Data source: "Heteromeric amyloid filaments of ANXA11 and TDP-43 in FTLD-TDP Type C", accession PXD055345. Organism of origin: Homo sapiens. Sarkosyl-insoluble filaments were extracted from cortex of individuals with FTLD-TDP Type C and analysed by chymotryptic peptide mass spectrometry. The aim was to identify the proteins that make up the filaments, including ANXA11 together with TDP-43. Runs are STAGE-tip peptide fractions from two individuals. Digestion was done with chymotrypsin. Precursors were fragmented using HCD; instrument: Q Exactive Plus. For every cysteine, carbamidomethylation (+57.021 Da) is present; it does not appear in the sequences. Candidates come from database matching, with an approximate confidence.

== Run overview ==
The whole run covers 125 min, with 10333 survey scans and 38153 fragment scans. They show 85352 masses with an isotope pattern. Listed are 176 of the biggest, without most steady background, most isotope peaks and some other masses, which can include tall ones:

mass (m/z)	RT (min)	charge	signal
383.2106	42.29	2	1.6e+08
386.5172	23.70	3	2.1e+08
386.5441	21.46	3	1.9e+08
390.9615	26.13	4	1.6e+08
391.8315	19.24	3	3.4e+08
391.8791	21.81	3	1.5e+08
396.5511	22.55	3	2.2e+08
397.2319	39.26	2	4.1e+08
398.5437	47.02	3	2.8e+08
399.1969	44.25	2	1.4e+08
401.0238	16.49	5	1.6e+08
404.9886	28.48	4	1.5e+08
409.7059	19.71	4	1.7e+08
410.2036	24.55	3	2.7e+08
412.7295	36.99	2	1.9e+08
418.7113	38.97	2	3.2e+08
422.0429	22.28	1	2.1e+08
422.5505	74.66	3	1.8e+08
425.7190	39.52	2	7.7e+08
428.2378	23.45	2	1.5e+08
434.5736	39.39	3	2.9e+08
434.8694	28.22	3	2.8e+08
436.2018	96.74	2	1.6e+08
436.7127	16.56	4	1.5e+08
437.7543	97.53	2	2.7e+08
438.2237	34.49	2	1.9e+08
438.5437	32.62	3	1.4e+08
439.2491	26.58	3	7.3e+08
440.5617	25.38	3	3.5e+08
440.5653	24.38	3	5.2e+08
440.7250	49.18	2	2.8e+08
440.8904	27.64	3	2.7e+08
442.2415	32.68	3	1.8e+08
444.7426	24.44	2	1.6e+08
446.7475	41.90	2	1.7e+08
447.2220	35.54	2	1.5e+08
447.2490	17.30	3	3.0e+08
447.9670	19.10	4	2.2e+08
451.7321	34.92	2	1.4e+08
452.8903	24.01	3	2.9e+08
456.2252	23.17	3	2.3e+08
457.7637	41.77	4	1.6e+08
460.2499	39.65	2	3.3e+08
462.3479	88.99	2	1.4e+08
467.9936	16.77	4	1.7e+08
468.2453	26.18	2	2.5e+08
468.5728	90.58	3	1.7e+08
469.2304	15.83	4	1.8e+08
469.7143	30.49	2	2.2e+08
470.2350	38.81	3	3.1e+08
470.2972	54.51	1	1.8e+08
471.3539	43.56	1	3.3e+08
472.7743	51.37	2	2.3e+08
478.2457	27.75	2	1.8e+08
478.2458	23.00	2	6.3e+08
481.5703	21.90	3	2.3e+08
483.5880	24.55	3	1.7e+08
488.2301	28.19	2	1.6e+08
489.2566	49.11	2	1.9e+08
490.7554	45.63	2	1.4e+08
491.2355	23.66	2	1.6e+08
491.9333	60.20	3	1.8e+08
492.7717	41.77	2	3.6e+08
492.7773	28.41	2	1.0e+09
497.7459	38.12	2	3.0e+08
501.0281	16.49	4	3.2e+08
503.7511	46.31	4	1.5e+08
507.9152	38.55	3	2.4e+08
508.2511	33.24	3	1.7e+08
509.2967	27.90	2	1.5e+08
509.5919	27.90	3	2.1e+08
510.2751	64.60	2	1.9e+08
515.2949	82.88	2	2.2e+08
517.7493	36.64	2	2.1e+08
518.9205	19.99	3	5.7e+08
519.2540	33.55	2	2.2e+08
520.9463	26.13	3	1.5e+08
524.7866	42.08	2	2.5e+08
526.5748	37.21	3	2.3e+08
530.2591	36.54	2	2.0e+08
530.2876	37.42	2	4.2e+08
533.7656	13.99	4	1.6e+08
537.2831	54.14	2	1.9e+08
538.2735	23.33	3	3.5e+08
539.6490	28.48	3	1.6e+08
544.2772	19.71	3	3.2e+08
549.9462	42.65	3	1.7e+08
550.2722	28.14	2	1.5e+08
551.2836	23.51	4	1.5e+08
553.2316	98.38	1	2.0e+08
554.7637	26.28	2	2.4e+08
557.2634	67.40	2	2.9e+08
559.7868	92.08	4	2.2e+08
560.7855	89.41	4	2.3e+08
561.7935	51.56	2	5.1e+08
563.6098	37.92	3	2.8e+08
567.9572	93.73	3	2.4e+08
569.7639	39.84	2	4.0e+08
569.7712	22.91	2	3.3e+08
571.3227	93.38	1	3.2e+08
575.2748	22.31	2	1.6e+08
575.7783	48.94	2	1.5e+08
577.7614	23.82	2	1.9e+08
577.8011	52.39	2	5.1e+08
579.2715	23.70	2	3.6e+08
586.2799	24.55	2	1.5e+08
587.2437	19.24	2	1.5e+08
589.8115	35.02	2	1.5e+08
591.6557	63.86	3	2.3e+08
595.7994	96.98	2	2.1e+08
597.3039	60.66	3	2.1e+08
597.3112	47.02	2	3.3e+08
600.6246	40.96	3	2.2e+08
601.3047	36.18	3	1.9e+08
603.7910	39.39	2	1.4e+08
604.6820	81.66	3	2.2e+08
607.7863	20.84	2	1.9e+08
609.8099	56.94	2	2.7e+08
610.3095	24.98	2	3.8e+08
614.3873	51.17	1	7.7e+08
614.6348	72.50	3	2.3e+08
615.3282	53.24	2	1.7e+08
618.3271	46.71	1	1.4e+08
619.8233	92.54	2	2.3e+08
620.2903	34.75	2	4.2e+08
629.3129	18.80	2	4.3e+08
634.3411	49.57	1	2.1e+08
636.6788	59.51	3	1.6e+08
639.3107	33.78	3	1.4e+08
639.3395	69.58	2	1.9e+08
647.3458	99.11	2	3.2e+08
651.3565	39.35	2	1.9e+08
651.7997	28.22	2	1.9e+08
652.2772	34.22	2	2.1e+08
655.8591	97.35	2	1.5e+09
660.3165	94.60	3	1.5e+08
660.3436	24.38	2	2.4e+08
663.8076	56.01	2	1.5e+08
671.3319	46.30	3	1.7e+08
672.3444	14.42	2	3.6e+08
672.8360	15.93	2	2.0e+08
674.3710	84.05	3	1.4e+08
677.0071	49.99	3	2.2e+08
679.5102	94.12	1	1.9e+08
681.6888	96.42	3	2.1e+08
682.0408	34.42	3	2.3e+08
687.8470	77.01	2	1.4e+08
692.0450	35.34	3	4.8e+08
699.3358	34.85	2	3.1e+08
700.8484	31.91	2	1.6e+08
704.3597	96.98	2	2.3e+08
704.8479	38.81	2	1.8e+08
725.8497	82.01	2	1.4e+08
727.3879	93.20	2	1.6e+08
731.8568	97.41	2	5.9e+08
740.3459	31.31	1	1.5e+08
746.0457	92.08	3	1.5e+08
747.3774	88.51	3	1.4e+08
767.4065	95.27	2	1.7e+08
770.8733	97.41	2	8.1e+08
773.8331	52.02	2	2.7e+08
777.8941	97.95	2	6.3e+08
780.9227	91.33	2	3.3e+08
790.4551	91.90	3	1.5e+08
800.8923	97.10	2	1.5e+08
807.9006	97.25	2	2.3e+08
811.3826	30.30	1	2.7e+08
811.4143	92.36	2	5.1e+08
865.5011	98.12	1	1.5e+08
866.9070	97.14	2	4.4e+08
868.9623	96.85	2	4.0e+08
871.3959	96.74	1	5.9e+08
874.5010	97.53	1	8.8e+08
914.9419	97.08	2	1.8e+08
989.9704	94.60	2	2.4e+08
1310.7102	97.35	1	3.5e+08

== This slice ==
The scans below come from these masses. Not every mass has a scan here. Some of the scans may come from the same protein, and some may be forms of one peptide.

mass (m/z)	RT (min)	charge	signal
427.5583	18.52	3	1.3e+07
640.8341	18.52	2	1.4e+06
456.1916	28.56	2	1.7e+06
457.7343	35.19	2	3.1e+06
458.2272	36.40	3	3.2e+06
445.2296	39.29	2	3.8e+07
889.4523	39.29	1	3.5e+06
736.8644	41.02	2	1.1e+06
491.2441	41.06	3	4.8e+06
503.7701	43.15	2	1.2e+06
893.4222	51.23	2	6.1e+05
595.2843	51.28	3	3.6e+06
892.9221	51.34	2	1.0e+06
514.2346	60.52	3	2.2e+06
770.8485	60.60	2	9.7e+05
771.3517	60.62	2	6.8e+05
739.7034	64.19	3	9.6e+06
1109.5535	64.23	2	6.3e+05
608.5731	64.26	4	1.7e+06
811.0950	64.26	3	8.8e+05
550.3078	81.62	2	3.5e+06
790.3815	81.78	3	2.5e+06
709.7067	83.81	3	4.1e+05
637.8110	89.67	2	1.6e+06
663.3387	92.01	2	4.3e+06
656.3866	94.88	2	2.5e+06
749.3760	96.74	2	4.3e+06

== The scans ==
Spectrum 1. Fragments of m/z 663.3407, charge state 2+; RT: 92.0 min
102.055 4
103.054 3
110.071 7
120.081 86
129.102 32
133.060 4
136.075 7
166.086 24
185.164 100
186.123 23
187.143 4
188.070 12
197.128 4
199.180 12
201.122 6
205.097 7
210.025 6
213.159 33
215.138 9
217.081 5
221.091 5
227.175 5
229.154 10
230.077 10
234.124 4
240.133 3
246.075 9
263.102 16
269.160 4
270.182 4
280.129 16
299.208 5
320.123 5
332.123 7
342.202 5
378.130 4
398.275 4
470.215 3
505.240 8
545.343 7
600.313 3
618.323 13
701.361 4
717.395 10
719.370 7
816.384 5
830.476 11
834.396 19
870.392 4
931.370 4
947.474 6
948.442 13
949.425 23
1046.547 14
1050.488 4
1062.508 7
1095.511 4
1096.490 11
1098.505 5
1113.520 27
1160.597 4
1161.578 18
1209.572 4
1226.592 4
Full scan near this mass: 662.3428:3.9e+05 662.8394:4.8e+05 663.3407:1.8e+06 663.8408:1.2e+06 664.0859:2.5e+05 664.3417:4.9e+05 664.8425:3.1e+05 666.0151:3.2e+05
Interpreted peaks: 166.09 is y1, 280.13 is y2, 1113.52 is y10, 1226.59 is y11, 213.16 is b2, 270.18 is b3, 398.28 is b4, 545.34 is b5, 717.40 is b7, 830.48 is b8, 1046.55 is b10, 1160.60 is b11, 263.10 is y2-NH3, 378.13 is y3-NH3, 1095.51 is y10-H2O, 1096.49 is y10-NH3, 1209.57 is y11-NH3, 185.16 is a2, 186.12 is internal GK, 187.14 is internal LT-CO, 197.13 is internal LT-H2O, 205.10 is internal FG, 215.14 is internal LT, 217.08 is internal TD, 230.08 is internal DN, 299.21 is internal LGK, 320.12 is internal FGD, 120.08 is immonium F
ID: VLGKFGDLTDNF (99%)
From: Double-stranded RNA-specific editase 1 (ADARB1, P78563)

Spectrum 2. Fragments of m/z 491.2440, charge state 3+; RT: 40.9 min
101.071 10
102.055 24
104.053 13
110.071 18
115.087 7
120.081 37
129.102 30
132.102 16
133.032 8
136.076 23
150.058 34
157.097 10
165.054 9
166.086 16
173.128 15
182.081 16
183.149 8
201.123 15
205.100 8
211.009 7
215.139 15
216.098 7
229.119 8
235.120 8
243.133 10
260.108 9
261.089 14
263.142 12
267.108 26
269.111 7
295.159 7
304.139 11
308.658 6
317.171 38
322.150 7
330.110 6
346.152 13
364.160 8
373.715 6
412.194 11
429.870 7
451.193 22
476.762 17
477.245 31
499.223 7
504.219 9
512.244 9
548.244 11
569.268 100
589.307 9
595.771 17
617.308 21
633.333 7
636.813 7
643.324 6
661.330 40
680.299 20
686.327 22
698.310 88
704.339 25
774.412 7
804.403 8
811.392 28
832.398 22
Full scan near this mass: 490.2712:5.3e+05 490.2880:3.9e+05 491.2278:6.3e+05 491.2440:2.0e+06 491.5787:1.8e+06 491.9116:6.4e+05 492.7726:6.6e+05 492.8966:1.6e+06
Interpreted peaks: 182.08 is y1, 269.11 is y2, 512.24 is y4, 569.27 is y5, 698.31 is y6, 811.39 is y7, 322.15 is b3, 451.19 is b4, 548.24 is b5, 661.33 is b6, 774.41 is b7, 680.30 is y6-H2O, 304.14 is b3-H2O, 643.32 is b6-H2O, 636.81 is b12-H2O^2, 157.10 is a2, 633.33 is a6, 346.15 is internal PHE-H2O, 364.16 is internal PHE, 477.25 is internal HEPI, 102.06 is immonium E, 110.07 is immonium H, 136.08 is immonium Y
ID: SPHEPILEGSRSY (99%)
From: Double-stranded RNA-specific editase 1 (ADARB1, P78563)

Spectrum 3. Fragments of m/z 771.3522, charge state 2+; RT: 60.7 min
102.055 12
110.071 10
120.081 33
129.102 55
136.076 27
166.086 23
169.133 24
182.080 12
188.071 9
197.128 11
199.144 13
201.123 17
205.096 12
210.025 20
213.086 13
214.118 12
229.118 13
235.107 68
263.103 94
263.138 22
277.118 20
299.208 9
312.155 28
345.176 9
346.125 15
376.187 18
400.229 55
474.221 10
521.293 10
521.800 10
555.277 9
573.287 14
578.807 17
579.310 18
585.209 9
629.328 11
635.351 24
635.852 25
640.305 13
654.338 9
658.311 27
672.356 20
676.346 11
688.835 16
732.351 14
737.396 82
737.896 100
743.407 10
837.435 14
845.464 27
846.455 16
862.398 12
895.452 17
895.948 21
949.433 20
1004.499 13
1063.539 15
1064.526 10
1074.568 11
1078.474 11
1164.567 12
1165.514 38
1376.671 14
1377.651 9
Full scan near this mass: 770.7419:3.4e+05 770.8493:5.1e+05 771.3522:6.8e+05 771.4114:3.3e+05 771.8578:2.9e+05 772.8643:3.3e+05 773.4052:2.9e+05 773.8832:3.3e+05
Interpreted peaks: 166.09 is y1, 676.35 is y6, 862.40 is y8, 949.43 is y9, 1078.47 is y10, 1165.51 is y11, 263.10 is b2, 376.19 is b3, 235.11 is a2, 102.06 is immonium E, 110.07 is immonium H, 120.08 is immonium F
ID: DFLSESGESHAKSF isolated at M+1 (99%)
From: Double-stranded RNA-specific editase 1 (ADARB1, P78563)

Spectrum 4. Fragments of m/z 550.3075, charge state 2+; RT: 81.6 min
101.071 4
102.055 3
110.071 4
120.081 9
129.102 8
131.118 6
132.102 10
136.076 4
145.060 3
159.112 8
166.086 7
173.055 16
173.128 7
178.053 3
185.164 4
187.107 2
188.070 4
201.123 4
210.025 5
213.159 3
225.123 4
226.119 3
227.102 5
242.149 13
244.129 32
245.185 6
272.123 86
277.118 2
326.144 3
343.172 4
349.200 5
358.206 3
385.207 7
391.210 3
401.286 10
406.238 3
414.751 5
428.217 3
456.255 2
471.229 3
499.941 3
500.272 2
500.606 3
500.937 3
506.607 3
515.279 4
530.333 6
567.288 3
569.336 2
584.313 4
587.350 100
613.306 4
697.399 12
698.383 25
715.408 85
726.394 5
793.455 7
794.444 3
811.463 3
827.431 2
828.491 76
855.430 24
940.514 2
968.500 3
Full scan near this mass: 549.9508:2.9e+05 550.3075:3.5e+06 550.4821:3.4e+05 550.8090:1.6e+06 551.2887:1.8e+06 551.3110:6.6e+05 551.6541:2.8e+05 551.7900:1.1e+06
Interpreted peaks: 132.10 is y1, 245.19 is y2, 401.29 is y3, 530.33 is y4, 587.35 is y5, 715.41 is y6, 358.21 is y6^2, 828.49 is y7, 414.75 is y7^2, 173.06 is b2, 272.12 is b3, 385.21 is b4, 855.43 is b8, 428.22 is b8^2, 569.34 is y5-H2O, 697.40 is y6-H2O, 698.38 is y6-NH3, 349.20 is y6-H2O^2, 811.46 is y7-NH3, 406.24 is y7-NH3^2, 145.06 is a2, 244.13 is a3, 827.43 is a8, 185.16 is internal VL-CO, 213.16 is internal VL, 242.15 is internal LQ, 343.17 is internal GER, 456.26 is internal GERL, 471.23 is internal QGER, 101.07 is immonium Q, 102.06 is immonium E
ID: DGVLQGERLL (99%)
From: Double-stranded RNA-specific editase 1 (ADARB1, P78563)

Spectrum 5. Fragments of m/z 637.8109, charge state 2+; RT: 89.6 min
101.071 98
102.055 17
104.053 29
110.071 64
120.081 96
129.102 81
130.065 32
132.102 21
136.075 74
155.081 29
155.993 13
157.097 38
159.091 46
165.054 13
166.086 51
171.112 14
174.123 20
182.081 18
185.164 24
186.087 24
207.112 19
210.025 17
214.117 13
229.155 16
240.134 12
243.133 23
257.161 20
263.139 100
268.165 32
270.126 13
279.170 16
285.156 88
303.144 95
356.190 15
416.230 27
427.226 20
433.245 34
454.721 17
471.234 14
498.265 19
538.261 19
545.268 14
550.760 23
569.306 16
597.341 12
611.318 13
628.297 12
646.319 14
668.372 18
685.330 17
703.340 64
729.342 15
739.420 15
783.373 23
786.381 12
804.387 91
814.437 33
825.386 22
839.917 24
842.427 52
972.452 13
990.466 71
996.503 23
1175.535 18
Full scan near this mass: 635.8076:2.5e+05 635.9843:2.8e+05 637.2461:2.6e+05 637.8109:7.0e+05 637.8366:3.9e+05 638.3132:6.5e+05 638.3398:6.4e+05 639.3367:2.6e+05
Interpreted peaks: 166.09 is y1, 303.14 is y2, 416.23 is y3, 545.27 is y4, 646.32 is y5, 703.34 is y6, 804.39 is y7, 990.47 is y8, 1175.54 is y10, 157.10 is b2, 285.16 is b3, 471.23 is b4, 685.33 is y6-H2O, 786.38 is y7-H2O, 972.45 is y8-H2O, 550.76 is y9-H2O^2, 129.10 is a2, 257.16 is a3, 186.09 is internal GQ, 243.13 is internal EL, 101.07 is immonium Q, 102.06 is immonium E, 110.07 is immonium H, 120.08 is immonium F, 159.09 is immonium W
ID: VGQWTGTELHF (99%)
From: ATP synthase mitochondrial F1 complex assembly factor 1 (ATPAF1, Q5TC12)
Likely also present: GRQVCQLPGLF, 2+, precursor 637.84. Ions: 279.17 is y2, 433.25 is y4, 729.34 is b6, 842.43 is b7, 996.50 is b9

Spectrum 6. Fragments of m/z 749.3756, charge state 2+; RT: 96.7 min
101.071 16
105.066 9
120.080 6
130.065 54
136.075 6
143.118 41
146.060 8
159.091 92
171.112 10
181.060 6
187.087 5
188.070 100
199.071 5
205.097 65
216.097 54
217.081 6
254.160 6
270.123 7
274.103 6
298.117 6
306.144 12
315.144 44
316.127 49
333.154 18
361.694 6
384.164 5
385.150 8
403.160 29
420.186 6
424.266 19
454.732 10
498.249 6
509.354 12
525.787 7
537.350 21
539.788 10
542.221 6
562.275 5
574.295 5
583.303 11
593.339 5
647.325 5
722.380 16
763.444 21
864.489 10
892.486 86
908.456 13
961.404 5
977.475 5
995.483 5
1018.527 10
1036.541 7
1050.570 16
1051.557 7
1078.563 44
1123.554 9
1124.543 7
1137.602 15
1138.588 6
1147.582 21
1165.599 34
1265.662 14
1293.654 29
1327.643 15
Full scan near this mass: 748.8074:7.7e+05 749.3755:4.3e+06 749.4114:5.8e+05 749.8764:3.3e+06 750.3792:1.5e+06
Interpreted peaks: 205.10 is y1, 333.15 is y2, 420.19 is y3, 961.40 is y7, 1327.64 is y10, 171.11 is b2, 424.27 is b4, 537.35 is b5, 763.44 is b7, 892.49 is b8, 1078.56 is b9, 539.79 is b9^2, 1165.60 is b10, 583.30 is b10^2, 1293.65 is b11, 647.33 is b11^2, 187.09 is y1-H2O, 315.14 is y2-H2O, 316.13 is y2-NH3, 403.16 is y3-NH3, 1147.58 is b10-H2O, 574.30 is b10-H2O^2, 143.12 is a2, 509.35 is a5, 864.49 is a8, 1050.57 is a9, 1137.60 is a10, 1265.66 is a11, 216.10 is internal SQ, 254.16 is internal PR, 542.22 is internal PEEW, 593.34 is internal PRLPE, 722.38 is internal PRLPEE, 101.07 is immonium Q, 159.09 is immonium W
ID: GLPRLPEEWSQW (99%)
From: Heat shock protein beta-1 (HSPB1, P04792)

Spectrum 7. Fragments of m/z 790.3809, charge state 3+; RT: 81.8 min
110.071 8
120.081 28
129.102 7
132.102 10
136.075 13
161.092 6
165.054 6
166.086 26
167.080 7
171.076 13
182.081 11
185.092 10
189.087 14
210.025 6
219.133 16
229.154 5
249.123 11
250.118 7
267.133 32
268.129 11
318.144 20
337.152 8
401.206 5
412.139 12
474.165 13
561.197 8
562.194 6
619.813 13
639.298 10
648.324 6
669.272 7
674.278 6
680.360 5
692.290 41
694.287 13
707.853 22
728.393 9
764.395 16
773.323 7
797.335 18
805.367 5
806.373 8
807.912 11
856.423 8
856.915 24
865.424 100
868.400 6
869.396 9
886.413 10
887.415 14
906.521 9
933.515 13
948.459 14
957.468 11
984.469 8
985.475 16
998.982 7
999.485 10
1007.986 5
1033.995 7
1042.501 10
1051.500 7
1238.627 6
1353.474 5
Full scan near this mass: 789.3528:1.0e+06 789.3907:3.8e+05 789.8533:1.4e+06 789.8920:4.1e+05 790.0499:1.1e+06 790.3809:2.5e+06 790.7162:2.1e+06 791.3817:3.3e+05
Interpreted peaks: 166.09 is y1, 267.13 is y2, 639.30 is y6, 412.14 is b3, 669.27 is b6, 797.34 is b7, 707.85 is b13^2, 764.40 is b14^2, 807.91 is b15^2, 865.42 is b16^2, 957.47 is b18^2, 1007.99 is b19^2, 1051.50 is b20^2, 249.12 is y2-H2O, 856.42 is b16-H2O^2, 856.92 is b16-NH3^2, 948.46 is b18-H2O^2, 998.98 is b19-H2O^2, 999.49 is b19-NH3^2, 1042.50 is b20-H2O^2, 161.09 is internal ST-CO, 167.08 is internal PS-H2O, 171.08 is internal ST-H2O, 185.09 is internal PS, 189.09 is internal ST, 110.07 is immonium H, 120.08 is immonium F
ID: CNHGSLQPRPPGLLSDPSTSTF isolated at M+1 (99%)
From: Double-stranded RNA-specific editase 1 (ADARB1, P78563)

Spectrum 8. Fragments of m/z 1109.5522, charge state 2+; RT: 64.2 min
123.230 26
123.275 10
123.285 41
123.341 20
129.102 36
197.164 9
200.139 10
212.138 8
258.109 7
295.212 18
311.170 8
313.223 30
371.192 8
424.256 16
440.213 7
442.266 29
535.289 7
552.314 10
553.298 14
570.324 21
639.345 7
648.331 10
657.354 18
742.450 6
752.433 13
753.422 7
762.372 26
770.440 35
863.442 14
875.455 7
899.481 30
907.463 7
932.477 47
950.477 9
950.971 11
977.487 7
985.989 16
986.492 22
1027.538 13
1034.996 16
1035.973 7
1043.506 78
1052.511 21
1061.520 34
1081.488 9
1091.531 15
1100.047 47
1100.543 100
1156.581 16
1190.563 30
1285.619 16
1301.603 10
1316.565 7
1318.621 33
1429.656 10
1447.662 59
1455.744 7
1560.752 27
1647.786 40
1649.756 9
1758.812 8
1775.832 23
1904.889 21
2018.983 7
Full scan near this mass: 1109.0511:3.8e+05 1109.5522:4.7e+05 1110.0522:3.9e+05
Interpreted peaks: 648.33 is y6, 762.37 is y7, 875.46 is y8, 932.48 is y9, 1061.52 is y10, 1190.56 is y11, 1318.62 is y12, 1447.66 is y13, 1560.75 is y14, 1647.79 is y15, 1775.83 is y16, 1904.89 is y17, 200.14 is b2, 313.22 is b3, 442.27 is b4, 570.32 is b5, 657.35 is b6, 770.44 is b7, 899.48 is b8, 1027.54 is b9, 1156.58 is b10, 1285.62 is b11, 863.44 is b15^2, 950.48 is b17^2, 985.99 is b18^2, 1043.51 is b19^2, 1301.60 is y12-NH3, 1429.66 is y13-H2O, 1758.81 is y16-NH3, 295.21 is b3-H2O, 424.26 is b4-H2O, 552.31 is b5-H2O, 553.30 is b5-NH3, 639.35 is b6-H2O, 752.43 is b7-H2O, 1035.00 is b19-NH3^2, 1100.05 is precursor-H2O^2, 1100.54 is precursor-NH3^2, 258.11 is internal EQ, 371.19 is internal IEQ, 950.97 is b17^2 isotope, 986.49 is b18^2 isotope
ID: KAIEQSIEQEEGLNRSSADL isolated at M+1 (99%)
From: Syntaxin-1B (STX1B, P61266)

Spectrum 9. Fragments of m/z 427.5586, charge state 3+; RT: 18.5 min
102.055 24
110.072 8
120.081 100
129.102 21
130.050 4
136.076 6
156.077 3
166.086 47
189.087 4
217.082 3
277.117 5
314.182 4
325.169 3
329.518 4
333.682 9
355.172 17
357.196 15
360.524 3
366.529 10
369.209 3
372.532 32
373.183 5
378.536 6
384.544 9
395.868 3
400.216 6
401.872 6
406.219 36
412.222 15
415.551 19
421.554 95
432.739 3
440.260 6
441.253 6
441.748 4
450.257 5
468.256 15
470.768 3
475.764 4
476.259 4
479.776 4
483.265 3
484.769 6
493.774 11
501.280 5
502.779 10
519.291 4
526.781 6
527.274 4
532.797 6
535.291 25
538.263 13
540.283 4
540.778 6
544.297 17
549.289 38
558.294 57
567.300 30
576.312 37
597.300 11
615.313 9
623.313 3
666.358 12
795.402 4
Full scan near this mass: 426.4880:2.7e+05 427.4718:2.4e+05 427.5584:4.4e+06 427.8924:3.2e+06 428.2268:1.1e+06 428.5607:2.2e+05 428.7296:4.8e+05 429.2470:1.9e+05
Interpreted peaks: 166.09 is y1, 538.26 is y4, 666.36 is y5, 333.68 is y5^2, 795.40 is y6, 532.80 is y8^2, 576.31 is y9^2, 384.54 is y9^3, 217.08 is b2, 373.18 is b3, 615.31 is b5, 450.26 is b7^2, 493.77 is b8^2, 558.29 is b9^2, 277.12 is y2-H2O, 325.17 is y5-NH3^2, 355.17 is b3-H2O, 468.26 is b4-H2O, 597.30 is b5-H2O, 441.25 is b7-H2O^2, 441.75 is b7-NH3^2, 484.77 is b8-H2O^2, 549.29 is b9-H2O^2, 102.06 is a1, 189.09 is a2, 421.55 is precursor-H2O^3, 501.28 is internal EKRS, 120.08 is immonium F
ID: ESRLEKRSEF (99%)
From: ATP synthase mitochondrial F1 complex assembly factor 1 (ATPAF1, Q5TC12)

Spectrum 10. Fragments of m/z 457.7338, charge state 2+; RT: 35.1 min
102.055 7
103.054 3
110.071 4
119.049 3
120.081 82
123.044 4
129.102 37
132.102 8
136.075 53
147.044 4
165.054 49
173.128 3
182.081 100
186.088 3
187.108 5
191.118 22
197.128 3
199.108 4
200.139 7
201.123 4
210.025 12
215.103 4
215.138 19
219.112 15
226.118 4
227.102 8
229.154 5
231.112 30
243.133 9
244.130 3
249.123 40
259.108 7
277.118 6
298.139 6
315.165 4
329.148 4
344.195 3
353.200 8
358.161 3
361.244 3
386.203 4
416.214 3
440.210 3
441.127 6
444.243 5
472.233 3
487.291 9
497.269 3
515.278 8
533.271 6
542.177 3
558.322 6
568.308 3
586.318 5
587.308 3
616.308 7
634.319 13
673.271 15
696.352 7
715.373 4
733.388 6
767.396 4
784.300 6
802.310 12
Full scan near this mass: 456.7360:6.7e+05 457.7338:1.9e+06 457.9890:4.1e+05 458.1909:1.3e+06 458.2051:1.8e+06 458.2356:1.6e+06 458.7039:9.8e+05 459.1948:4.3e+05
Interpreted peaks: 182.08 is y1, 696.35 is y6, 767.40 is y7, 219.11 is b2, 533.27 is b5, 634.32 is b6, 733.39 is b7, 616.31 is b6-H2O, 715.37 is b7-H2O, 191.12 is a2, 173.13 is internal TV-CO, 200.14 is internal AK, 201.12 is internal TV, 244.13 is internal KD, 315.17 is internal AKD, 386.20 is internal AAKD, 416.21 is internal AKDT, 444.24 is internal KDTV, 120.08 is immonium F, 136.08 is immonium Y
ID: FAAKDTVY (99%)
From: ATP synthase mitochondrial F1 complex assembly factor 1 (ATPAF1, Q5TC12)

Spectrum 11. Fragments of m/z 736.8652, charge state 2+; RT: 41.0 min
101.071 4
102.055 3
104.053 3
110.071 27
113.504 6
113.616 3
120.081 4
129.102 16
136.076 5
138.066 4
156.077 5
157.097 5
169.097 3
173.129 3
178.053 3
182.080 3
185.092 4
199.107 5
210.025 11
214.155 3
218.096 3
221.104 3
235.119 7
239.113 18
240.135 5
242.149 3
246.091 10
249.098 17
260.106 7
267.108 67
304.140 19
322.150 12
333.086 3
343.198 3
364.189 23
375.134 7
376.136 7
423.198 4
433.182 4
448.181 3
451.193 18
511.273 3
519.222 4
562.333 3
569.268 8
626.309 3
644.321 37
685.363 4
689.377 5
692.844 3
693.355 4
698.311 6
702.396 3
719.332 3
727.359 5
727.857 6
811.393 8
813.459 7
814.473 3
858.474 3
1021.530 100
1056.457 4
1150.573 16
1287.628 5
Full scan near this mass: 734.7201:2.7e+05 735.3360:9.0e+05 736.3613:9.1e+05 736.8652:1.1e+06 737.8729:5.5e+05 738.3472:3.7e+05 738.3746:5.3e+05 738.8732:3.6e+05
Interpreted peaks: 182.08 is y1, 569.27 is y5, 698.31 is y6, 811.39 is y7, 1021.53 is y9, 511.27 is y9^2, 1150.57 is y10, 1287.63 is y11, 644.32 is y11^2, 692.84 is y12^2, 185.09 is b2, 322.15 is b3, 451.19 is b4, 304.14 is b3-H2O, 433.18 is b4-H2O, 157.10 is a2, 423.20 is a4, 727.36 is precursor-H2O^2, 235.12 is internal PH, 239.11 is internal HE-CO, 249.10 is internal HE-H2O, 267.11 is internal HE, 102.06 is immonium E, 110.07 is immonium H, 136.08 is immonium Y, 727.86 is precursor-H2O^2 isotope
ID: SPHEPILEGSRSY isolated at M+1 (99%)
From: Double-stranded RNA-specific editase 1 (ADARB1, P78563)

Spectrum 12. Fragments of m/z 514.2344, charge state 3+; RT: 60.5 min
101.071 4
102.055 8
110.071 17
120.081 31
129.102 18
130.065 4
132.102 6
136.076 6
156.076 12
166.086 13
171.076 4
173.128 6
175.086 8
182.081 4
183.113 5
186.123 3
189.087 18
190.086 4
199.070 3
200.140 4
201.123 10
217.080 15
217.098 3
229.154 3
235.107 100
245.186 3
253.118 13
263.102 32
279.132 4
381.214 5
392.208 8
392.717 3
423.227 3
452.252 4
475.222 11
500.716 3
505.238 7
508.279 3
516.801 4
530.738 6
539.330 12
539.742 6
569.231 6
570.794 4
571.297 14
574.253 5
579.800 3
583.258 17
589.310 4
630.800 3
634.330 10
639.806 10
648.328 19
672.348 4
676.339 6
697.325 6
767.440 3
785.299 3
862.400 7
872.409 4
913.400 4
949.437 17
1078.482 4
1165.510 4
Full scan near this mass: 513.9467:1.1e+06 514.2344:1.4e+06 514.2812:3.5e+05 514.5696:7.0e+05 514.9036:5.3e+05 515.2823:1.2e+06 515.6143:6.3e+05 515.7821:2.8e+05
Interpreted peaks: 166.09 is y1, 253.12 is y2, 381.21 is y3, 452.25 is y4, 589.31 is y5, 676.34 is y6, 862.40 is y8, 949.44 is y9, 475.22 is y9^2, 1078.48 is y10, 539.74 is y10^2, 1165.51 is y11, 583.26 is y11^2, 639.81 is y12^2, 263.10 is b2, 571.30 is y5-H2O, 530.74 is y10-H2O^2, 630.80 is y12-H2O^2, 574.25 is b5-H2O, 235.11 is a2, 173.13 is internal LS-CO, 183.11 is internal LS-H2O, 189.09 is internal SE-CO, 199.07 is internal SE-H2O, 200.14 is internal AK, 201.12 is internal LS, 217.08 is internal SE, 102.06 is immonium E, 110.07 is immonium H, 120.08 is immonium F
ID: DFLSESGESHAKSF (99%)
From: Double-stranded RNA-specific editase 1 (ADARB1, P78563)

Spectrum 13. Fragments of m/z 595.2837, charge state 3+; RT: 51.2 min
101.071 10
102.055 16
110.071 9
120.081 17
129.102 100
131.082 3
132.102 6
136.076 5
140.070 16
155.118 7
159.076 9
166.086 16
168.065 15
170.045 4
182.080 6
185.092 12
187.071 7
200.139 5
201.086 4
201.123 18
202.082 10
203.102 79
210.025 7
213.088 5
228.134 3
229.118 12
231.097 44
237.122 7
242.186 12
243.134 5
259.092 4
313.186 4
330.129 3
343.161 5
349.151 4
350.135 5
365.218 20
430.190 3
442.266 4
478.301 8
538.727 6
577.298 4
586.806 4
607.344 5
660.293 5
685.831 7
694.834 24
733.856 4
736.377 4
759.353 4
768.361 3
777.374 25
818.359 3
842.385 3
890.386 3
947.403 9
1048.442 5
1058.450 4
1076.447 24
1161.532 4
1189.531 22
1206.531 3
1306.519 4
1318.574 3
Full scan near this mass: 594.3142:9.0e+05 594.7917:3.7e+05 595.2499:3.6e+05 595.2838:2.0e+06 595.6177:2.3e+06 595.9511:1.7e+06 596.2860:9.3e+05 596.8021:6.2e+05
Interpreted peaks: 166.09 is y1, 237.12 is y2, 365.22 is y3, 478.30 is y4, 607.34 is y5, 736.38 is y6, 733.86 is y13^2, 777.37 is y14^2, 231.10 is b2, 890.39 is b8, 1048.44 is b10, 1306.52 is b12, 768.36 is y14-H2O^2, 213.09 is b2-H2O, 203.10 is a2, 330.13 is internal AEE, 442.27 is internal EIKA, 102.06 is immonium E, 120.08 is immonium F
ID: TESEDRTASAEEIKAF (99%)
From: Phospholipase A-2-activating protein (PLAA, Q9Y263)

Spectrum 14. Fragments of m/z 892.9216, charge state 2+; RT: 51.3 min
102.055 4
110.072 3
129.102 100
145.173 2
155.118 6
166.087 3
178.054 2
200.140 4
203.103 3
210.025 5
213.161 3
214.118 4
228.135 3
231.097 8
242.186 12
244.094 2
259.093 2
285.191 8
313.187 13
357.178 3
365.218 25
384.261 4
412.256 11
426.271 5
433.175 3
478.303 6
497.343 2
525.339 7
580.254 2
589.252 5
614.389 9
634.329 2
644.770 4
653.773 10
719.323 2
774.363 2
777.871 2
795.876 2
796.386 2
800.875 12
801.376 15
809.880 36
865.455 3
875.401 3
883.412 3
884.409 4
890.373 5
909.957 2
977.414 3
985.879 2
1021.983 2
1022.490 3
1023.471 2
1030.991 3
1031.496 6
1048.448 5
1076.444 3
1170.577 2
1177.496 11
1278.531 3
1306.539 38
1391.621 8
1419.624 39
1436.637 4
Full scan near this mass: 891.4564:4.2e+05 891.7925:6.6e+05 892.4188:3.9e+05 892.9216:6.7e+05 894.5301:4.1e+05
Interpreted peaks: 166.09 is y1, 365.22 is y3, 478.30 is y4, 231.10 is b2, 977.41 is b9, 1048.45 is b10, 1177.50 is b11, 589.25 is b11^2, 1306.54 is b12, 653.77 is b12^2, 1419.62 is b13, 774.36 is b14^2, 809.88 is b15^2, 644.77 is b12-H2O^2, 800.88 is b15-H2O^2, 801.38 is b15-NH3^2, 203.10 is a2, 1391.62 is a13, 883.41 is precursor-H2O^2, 200.14 is internal KA, 242.19 is internal IK, 259.09 is internal EE, 102.06 is immonium E
ID: TESEDRTASAEEIKAF isolated at M+1 (99%)
From: Phospholipase A-2-activating protein (PLAA, Q9Y263)

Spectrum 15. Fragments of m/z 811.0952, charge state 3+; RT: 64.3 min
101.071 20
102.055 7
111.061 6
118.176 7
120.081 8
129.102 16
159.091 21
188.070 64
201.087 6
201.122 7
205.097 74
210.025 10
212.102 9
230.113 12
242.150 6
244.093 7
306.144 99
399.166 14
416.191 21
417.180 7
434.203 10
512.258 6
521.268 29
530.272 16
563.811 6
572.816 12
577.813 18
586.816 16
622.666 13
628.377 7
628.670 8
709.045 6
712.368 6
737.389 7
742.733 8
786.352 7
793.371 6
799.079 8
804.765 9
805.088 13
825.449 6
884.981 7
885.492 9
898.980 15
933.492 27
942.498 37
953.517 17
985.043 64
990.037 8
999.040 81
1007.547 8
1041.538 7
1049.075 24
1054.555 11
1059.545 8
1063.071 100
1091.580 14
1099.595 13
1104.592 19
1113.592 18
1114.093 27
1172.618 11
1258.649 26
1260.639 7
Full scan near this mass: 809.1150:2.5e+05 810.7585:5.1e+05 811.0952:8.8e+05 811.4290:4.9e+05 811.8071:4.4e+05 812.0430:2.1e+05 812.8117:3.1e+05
Interpreted peaks: 205.10 is y1, 306.14 is y2, 434.20 is y3, 1258.65 is y11, 628.38 is b5, 1059.55 is b10, 530.27 is b10^2, 1172.62 is b11, 586.82 is b11^2, 898.98 is b17^2, 942.50 is b18^2, 999.04 is b19^2, 1063.07 is b20^2, 1113.59 is b21^2, 416.19 is y3-H2O, 417.18 is y3-NH3, 1041.54 is b10-H2O, 521.27 is b10-H2O^2, 577.81 is b11-H2O^2, 933.49 is b18-H2O^2, 990.04 is b19-H2O^2, 1054.56 is b20-NH3^2, 1104.59 is b21-H2O^2, 805.09 is precursor-NH3^3, 201.12 is internal SI, 212.10 is internal QT-H2O, 230.11 is internal QT, 242.15 is internal IQ, 244.09 is internal GEG, 101.07 is immonium Q, 102.06 is immonium E, 159.09 is immonium W, 1114.09 is b21^2 isotope
ID: RTKIESGEGTIPVRSNASIQTW isolated at M+1 (90%)
From: Double-stranded RNA-specific editase 1 (ADARB1, P78563)

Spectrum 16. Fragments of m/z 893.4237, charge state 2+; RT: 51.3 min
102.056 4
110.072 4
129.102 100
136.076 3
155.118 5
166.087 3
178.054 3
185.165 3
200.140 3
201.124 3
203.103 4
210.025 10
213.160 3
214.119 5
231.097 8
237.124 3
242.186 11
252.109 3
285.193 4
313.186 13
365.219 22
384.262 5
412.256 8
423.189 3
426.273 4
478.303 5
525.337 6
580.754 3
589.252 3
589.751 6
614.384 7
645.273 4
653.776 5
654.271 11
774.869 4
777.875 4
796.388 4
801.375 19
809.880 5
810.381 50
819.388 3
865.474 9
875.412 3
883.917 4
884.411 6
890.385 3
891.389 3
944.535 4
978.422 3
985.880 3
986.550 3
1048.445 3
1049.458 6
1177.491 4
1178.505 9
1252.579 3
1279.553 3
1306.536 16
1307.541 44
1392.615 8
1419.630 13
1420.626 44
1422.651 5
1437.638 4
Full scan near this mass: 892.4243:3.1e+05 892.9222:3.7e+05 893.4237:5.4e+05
Interpreted peaks: 166.09 is y1, 237.12 is y2, 365.22 is y3, 478.30 is y4, 231.10 is b2, 890.39 is b8, 1048.45 is b10, 1177.49 is b11, 589.25 is b11^2, 1306.54 is b12, 653.78 is b12^2, 1419.63 is b13, 809.88 is b15^2, 801.38 is b15-NH3^2, 203.10 is a2, 883.92 is precursor-NH3^2, 102.06 is immonium E, 589.75 is b11^2 isotope, 810.38 is b15^2 isotope, 884.41 is precursor-NH3^2 isotope, 891.39 is b8 isotope, 1178.51 is b11 isotope, 1307.54 is b12 isotope, 1420.63 is b13 isotope
ID: TESEDRTASAEEIKAF isolated at M+2 (99%)
From: Phospholipase A-2-activating protein (PLAA, Q9Y263)

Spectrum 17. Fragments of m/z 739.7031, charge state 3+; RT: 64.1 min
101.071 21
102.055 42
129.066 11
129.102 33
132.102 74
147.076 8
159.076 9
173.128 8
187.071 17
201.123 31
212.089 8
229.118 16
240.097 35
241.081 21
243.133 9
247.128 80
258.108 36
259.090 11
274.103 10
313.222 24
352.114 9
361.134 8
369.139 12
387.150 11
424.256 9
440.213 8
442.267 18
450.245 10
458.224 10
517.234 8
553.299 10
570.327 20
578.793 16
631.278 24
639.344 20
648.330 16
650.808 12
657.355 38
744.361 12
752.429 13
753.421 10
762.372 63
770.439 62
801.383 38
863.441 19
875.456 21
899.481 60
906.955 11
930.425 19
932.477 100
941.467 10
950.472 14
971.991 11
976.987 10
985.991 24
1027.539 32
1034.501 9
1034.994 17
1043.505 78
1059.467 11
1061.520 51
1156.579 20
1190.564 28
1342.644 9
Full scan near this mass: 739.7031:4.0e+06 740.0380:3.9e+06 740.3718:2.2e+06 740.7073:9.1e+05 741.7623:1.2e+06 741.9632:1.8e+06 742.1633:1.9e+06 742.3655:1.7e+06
Interpreted peaks: 132.10 is y1, 247.13 is y2, 648.33 is y6, 762.37 is y7, 875.46 is y8, 932.48 is y9, 1061.52 is y10, 1190.56 is y11, 313.22 is b3, 442.27 is b4, 570.33 is b5, 657.36 is b6, 770.44 is b7, 899.48 is b8, 450.25 is b8^2, 1027.54 is b9, 1156.58 is b10, 578.79 is b10^2, 1342.64 is b12, 863.44 is b15^2, 906.96 is b16^2, 950.47 is b17^2, 985.99 is b18^2, 1043.51 is b19^2, 229.12 is y2-H2O, 744.36 is y7-H2O, 650.81 is y12-H2O^2, 424.26 is b4-H2O, 553.30 is b5-NH3, 639.34 is b6-H2O, 752.43 is b7-H2O, 941.47 is b17-H2O^2, 976.99 is b18-H2O^2, 1034.50 is b19-H2O^2, 1034.99 is b19-NH3^2, 159.08 is internal SA, 173.13 is internal SI-CO, 187.07 is internal EG, 201.12 is internal SI, 240.10 is internal EQ-H2O, 241.08 is internal EE-H2O, 243.13 is internal IE, 258.11 is internal EQ, 259.09 is internal EE, 274.10 is internal SAD, 361.13 is internal SSAD, 369.14 is internal EQE-H2O, 387.15 is internal EQE, 458.22 is internal IEQS, 101.07 is immonium Q, 102.06 is immonium E
ID: KAIEQSIEQEEGLNRSSADL (99%)
From: Syntaxin-1B (STX1B, P61266)

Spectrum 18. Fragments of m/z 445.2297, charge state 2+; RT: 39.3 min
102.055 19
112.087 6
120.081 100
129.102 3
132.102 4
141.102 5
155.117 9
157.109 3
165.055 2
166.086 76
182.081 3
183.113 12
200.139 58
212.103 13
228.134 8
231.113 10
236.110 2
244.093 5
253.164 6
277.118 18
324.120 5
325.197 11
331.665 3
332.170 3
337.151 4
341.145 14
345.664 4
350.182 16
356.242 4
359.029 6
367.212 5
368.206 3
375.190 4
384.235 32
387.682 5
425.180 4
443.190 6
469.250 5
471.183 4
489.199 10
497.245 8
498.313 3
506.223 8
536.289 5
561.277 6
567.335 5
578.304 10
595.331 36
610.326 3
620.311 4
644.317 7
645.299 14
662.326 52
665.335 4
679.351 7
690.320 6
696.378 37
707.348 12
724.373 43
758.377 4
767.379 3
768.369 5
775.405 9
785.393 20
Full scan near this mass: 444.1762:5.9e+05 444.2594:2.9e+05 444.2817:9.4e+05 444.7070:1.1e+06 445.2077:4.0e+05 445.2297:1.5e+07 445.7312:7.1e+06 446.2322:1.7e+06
Interpreted peaks: 166.09 is y1, 506.22 is y4, 662.33 is y5, 331.67 is y5^2, 775.41 is y6, 228.13 is b2, 384.24 is b3, 595.33 is b5, 724.37 is b6, 277.12 is y2-H2O, 489.20 is y4-NH3, 644.32 is y5-H2O, 645.30 is y5-NH3, 758.38 is y6-NH3, 367.21 is b3-NH3, 578.30 is b5-NH3, 707.35 is b6-NH3, 200.14 is a2, 356.24 is a3, 567.34 is a5, 696.38 is a6, 212.10 is internal PN, 244.09 is internal NE, 341.15 is internal PNE, 368.21 is internal RPN, 497.25 is internal RPNE, 102.06 is immonium E, 112.09 is immonium R-NH3, 120.08 is immonium F
ID: NLRPNEF (99%)
From: ATP synthase mitochondrial F1 complex assembly factor 1 (ATPAF1, Q5TC12)

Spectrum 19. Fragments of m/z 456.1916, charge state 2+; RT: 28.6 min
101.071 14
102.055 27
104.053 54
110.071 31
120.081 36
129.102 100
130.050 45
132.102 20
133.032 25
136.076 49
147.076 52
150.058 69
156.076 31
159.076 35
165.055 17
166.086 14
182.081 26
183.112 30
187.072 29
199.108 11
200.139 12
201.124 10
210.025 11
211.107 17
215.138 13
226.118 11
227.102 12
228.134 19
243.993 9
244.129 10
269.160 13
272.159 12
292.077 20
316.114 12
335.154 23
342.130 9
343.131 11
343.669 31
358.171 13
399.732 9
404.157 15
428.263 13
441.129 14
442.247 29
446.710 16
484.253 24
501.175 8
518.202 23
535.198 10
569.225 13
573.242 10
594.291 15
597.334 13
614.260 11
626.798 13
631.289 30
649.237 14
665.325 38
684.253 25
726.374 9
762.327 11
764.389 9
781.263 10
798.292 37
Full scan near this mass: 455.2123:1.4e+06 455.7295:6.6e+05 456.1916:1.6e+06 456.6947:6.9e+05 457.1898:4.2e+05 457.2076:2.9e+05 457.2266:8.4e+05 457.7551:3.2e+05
Interpreted peaks: 150.06 is y1, 441.13 is y3, 569.23 is y4, 684.25 is y5, 798.29 is y6, 228.13 is b2, 631.29 is b5, 762.33 is b6, 781.26 is y6-NH3, 211.11 is b2-NH3, 614.26 is b5-NH3, 200.14 is a2, 358.17 is internal NDK, 404.16 is internal DKC, 518.20 is internal NDKC, 535.20 is internal DKCM, 104.05 is immonium M
ID: LNDKCMM (99%)
From: Phospholipase A-2-activating protein (PLAA, Q9Y263)

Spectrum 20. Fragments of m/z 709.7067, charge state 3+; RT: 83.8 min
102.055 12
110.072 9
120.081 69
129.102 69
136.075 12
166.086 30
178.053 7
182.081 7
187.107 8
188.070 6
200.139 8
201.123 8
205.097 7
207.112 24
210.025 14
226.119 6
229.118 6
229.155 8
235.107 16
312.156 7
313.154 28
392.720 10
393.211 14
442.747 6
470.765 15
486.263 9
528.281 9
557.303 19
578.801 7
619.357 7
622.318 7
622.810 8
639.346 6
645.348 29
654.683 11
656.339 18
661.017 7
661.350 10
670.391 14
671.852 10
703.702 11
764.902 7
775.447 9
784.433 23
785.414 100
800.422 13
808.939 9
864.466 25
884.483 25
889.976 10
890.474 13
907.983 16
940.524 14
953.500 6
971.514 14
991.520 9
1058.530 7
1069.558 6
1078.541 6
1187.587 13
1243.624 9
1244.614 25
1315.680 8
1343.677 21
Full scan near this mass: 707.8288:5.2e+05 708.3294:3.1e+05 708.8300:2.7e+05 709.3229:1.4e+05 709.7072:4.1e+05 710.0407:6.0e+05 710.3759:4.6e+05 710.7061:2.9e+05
Interpreted peaks: 166.09 is y1, 313.15 is y2, 528.28 is y4, 656.34 is y6, 784.43 is y7, 392.72 is y7^2, 940.52 is y9, 470.77 is y9^2, 1069.56 is y10, 578.80 is y11^2, 1243.62 is y12, 622.32 is y12^2, 671.85 is y13^2, 557.30 is b5, 670.39 is b6, 785.41 is b7, 393.21 is b7^2, 884.48 is b8, 442.75 is b8^2, 971.51 is b9, 486.26 is b9^2, 1187.59 is b11, 1244.61 is b12, 622.81 is b12^2, 1343.68 is b13, 764.90 is b15^2, 800.42 is b16^2, 864.47 is b17^2, 907.98 is b18^2, 953.50 is b9-H2O, 1315.68 is a13, 703.70 is precursor-H2O^3, 187.11 is internal VS, 200.14 is internal AK, 201.12 is internal LS, 207.11 is internal SF-CO, 229.12 is internal ID, 235.11 is internal SF, 102.06 is immonium E, 120.08 is immonium F
ID: ARLSEIDVSSEGVKGAKSFF (99%)
From: EF-hand domain-containing protein D2 (EFHD2, Q96C19)

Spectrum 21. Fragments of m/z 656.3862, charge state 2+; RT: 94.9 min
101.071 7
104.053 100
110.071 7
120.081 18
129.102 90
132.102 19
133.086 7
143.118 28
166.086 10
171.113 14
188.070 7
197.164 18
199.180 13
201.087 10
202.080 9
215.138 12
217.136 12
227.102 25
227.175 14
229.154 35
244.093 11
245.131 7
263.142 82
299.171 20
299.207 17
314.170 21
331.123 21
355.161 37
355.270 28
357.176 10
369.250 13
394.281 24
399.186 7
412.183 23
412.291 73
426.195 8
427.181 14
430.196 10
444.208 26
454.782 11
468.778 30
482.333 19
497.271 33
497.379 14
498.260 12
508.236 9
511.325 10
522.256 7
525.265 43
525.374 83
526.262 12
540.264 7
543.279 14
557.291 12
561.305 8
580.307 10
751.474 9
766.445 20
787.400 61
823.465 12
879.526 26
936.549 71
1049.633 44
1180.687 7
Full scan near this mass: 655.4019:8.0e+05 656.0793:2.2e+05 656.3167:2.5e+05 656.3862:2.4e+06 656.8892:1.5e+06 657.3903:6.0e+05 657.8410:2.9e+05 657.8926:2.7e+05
Interpreted peaks: 132.10 is y1, 263.14 is y2, 561.31 is y5, 787.40 is y7, 171.11 is b2, 299.21 is b3, 412.29 is b4, 525.37 is b5, 751.47 is b7, 879.53 is b8, 936.55 is b9, 468.78 is b9^2, 1049.63 is b10, 245.13 is y2-H2O, 394.28 is b4-H2O, 143.12 is a2, 497.38 is a5, 199.18 is internal IL-CO, 227.10 is internal PE, 227.18 is internal IL, 299.17 is internal QGL, 355.16 is internal PEQ, 355.27 is internal KIL, 412.18 is internal PEQG, 525.27 is internal PEQGL, 101.07 is immonium Q, 104.05 is immonium M
ID: AVKILPEQGLML (99%)
From: Phospholipase A-2-activating protein (PLAA, Q9Y263)

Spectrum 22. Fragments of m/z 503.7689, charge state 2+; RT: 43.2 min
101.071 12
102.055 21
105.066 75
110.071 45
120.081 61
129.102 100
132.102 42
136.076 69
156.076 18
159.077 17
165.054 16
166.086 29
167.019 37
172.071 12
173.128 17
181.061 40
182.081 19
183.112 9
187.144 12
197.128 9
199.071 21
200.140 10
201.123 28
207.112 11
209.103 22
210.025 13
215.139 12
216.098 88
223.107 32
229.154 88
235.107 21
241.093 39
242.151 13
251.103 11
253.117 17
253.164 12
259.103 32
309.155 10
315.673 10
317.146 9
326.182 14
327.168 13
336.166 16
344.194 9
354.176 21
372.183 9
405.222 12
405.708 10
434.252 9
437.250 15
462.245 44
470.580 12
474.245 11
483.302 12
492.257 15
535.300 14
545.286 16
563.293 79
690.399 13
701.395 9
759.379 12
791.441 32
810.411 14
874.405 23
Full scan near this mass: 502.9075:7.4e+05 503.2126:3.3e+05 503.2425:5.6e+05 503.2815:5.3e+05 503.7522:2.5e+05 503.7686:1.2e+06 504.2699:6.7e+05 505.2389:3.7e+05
Interpreted peaks: 132.10 is y1, 229.15 is y2, 437.25 is y4, 690.40 is y7, 791.44 is y8, 216.10 is b2, 317.15 is b3, 354.18 is b7^2, 199.07 is b2-NH3, 405.22 is internal PVHA, 101.07 is immonium Q, 110.07 is immonium H
ID: SQTGPVHAPL (70%); or SQTGPVHAPI (30%)
From: Double-stranded RNA-specific editase 1 (ADARB1, P78563) (or a close relative)

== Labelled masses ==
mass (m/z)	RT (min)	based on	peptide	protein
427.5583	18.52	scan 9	ESRLEKRSEF	ATPAF1
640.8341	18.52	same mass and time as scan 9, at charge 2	ESRLEKRSEF	ATPAF1
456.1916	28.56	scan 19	LNDKCMM	PLAA
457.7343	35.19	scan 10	FAAKDTVY	ATPAF1
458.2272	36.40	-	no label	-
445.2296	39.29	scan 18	NLRPNEF	ATPAF1
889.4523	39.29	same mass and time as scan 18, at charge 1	NLRPNEF	ATPAF1
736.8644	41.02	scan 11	SPHEPILEGSRSY isolated at M+1	ADARB1
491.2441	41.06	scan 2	SPHEPILEGSRSY	ADARB1
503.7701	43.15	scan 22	SQTGPVHAPL (I or L uncertain)	ADARB1 (or a close relative)
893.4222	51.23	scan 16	TESEDRTASAEEIKAF isolated at M+2	PLAA
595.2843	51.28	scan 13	TESEDRTASAEEIKAF	PLAA
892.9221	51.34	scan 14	TESEDRTASAEEIKAF isolated at M+1	PLAA
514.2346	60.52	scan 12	DFLSESGESHAKSF	ADARB1
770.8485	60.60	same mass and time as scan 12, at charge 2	DFLSESGESHAKSF	ADARB1
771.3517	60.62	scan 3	DFLSESGESHAKSF isolated at M+1	ADARB1
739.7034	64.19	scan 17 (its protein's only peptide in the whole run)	KAIEQSIEQEEGLNRSSADL	STX1B (rests on one peptide)
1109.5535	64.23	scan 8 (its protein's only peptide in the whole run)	KAIEQSIEQEEGLNRSSADL isolated at M+1	STX1B (rests on one peptide)
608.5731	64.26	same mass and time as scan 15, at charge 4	RTKIESGEGTIPVRSNASIQTW isolated at M+1	ADARB1
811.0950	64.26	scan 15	RTKIESGEGTIPVRSNASIQTW isolated at M+1	ADARB1
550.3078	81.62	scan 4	DGVLQGERLL	ADARB1
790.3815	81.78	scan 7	CNHGSLQPRPPGLLSDPSTSTF isolated at M+1	ADARB1
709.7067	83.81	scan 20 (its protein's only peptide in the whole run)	ARLSEIDVSSEGVKGAKSFF	EFHD2 (rests on one peptide)
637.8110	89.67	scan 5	VGQWTGTELHF	ATPAF1
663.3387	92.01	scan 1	VLGKFGDLTDNF	ADARB1
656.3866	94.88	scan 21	AVKILPEQGLML	PLAA
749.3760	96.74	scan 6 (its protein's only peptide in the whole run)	GLPRLPEEWSQW	HSPB1 (rests on one peptide)

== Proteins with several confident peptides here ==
- Scans 1, 2, 3, 4, 7, 11, 12, 15 and 22: 7 peptides of Double-stranded RNA-specific editase 1 (ADARB1, P78563). These scans cover residues 99-108, 250-263, 331-342, 458-470, 478-499 and 521-552 of its 741 residues. 1 of the peptides could also come from a close relative.
- Scans 5, 9, 10 and 18: 4 peptides of ATP synthase mitochondrial F1 complex assembly factor 1 (ATPAF1, Q5TC12). These scans cover residues 96-105, 169-176, 211-221 and 295-301 of its 328 residues.
- Scans 13, 14, 16, 19 and 21: 3 peptides of Phospholipase A-2-activating protein (PLAA, Q9Y263). These scans cover residues 139-145, 156-167 and 298-313 of its 795 residues.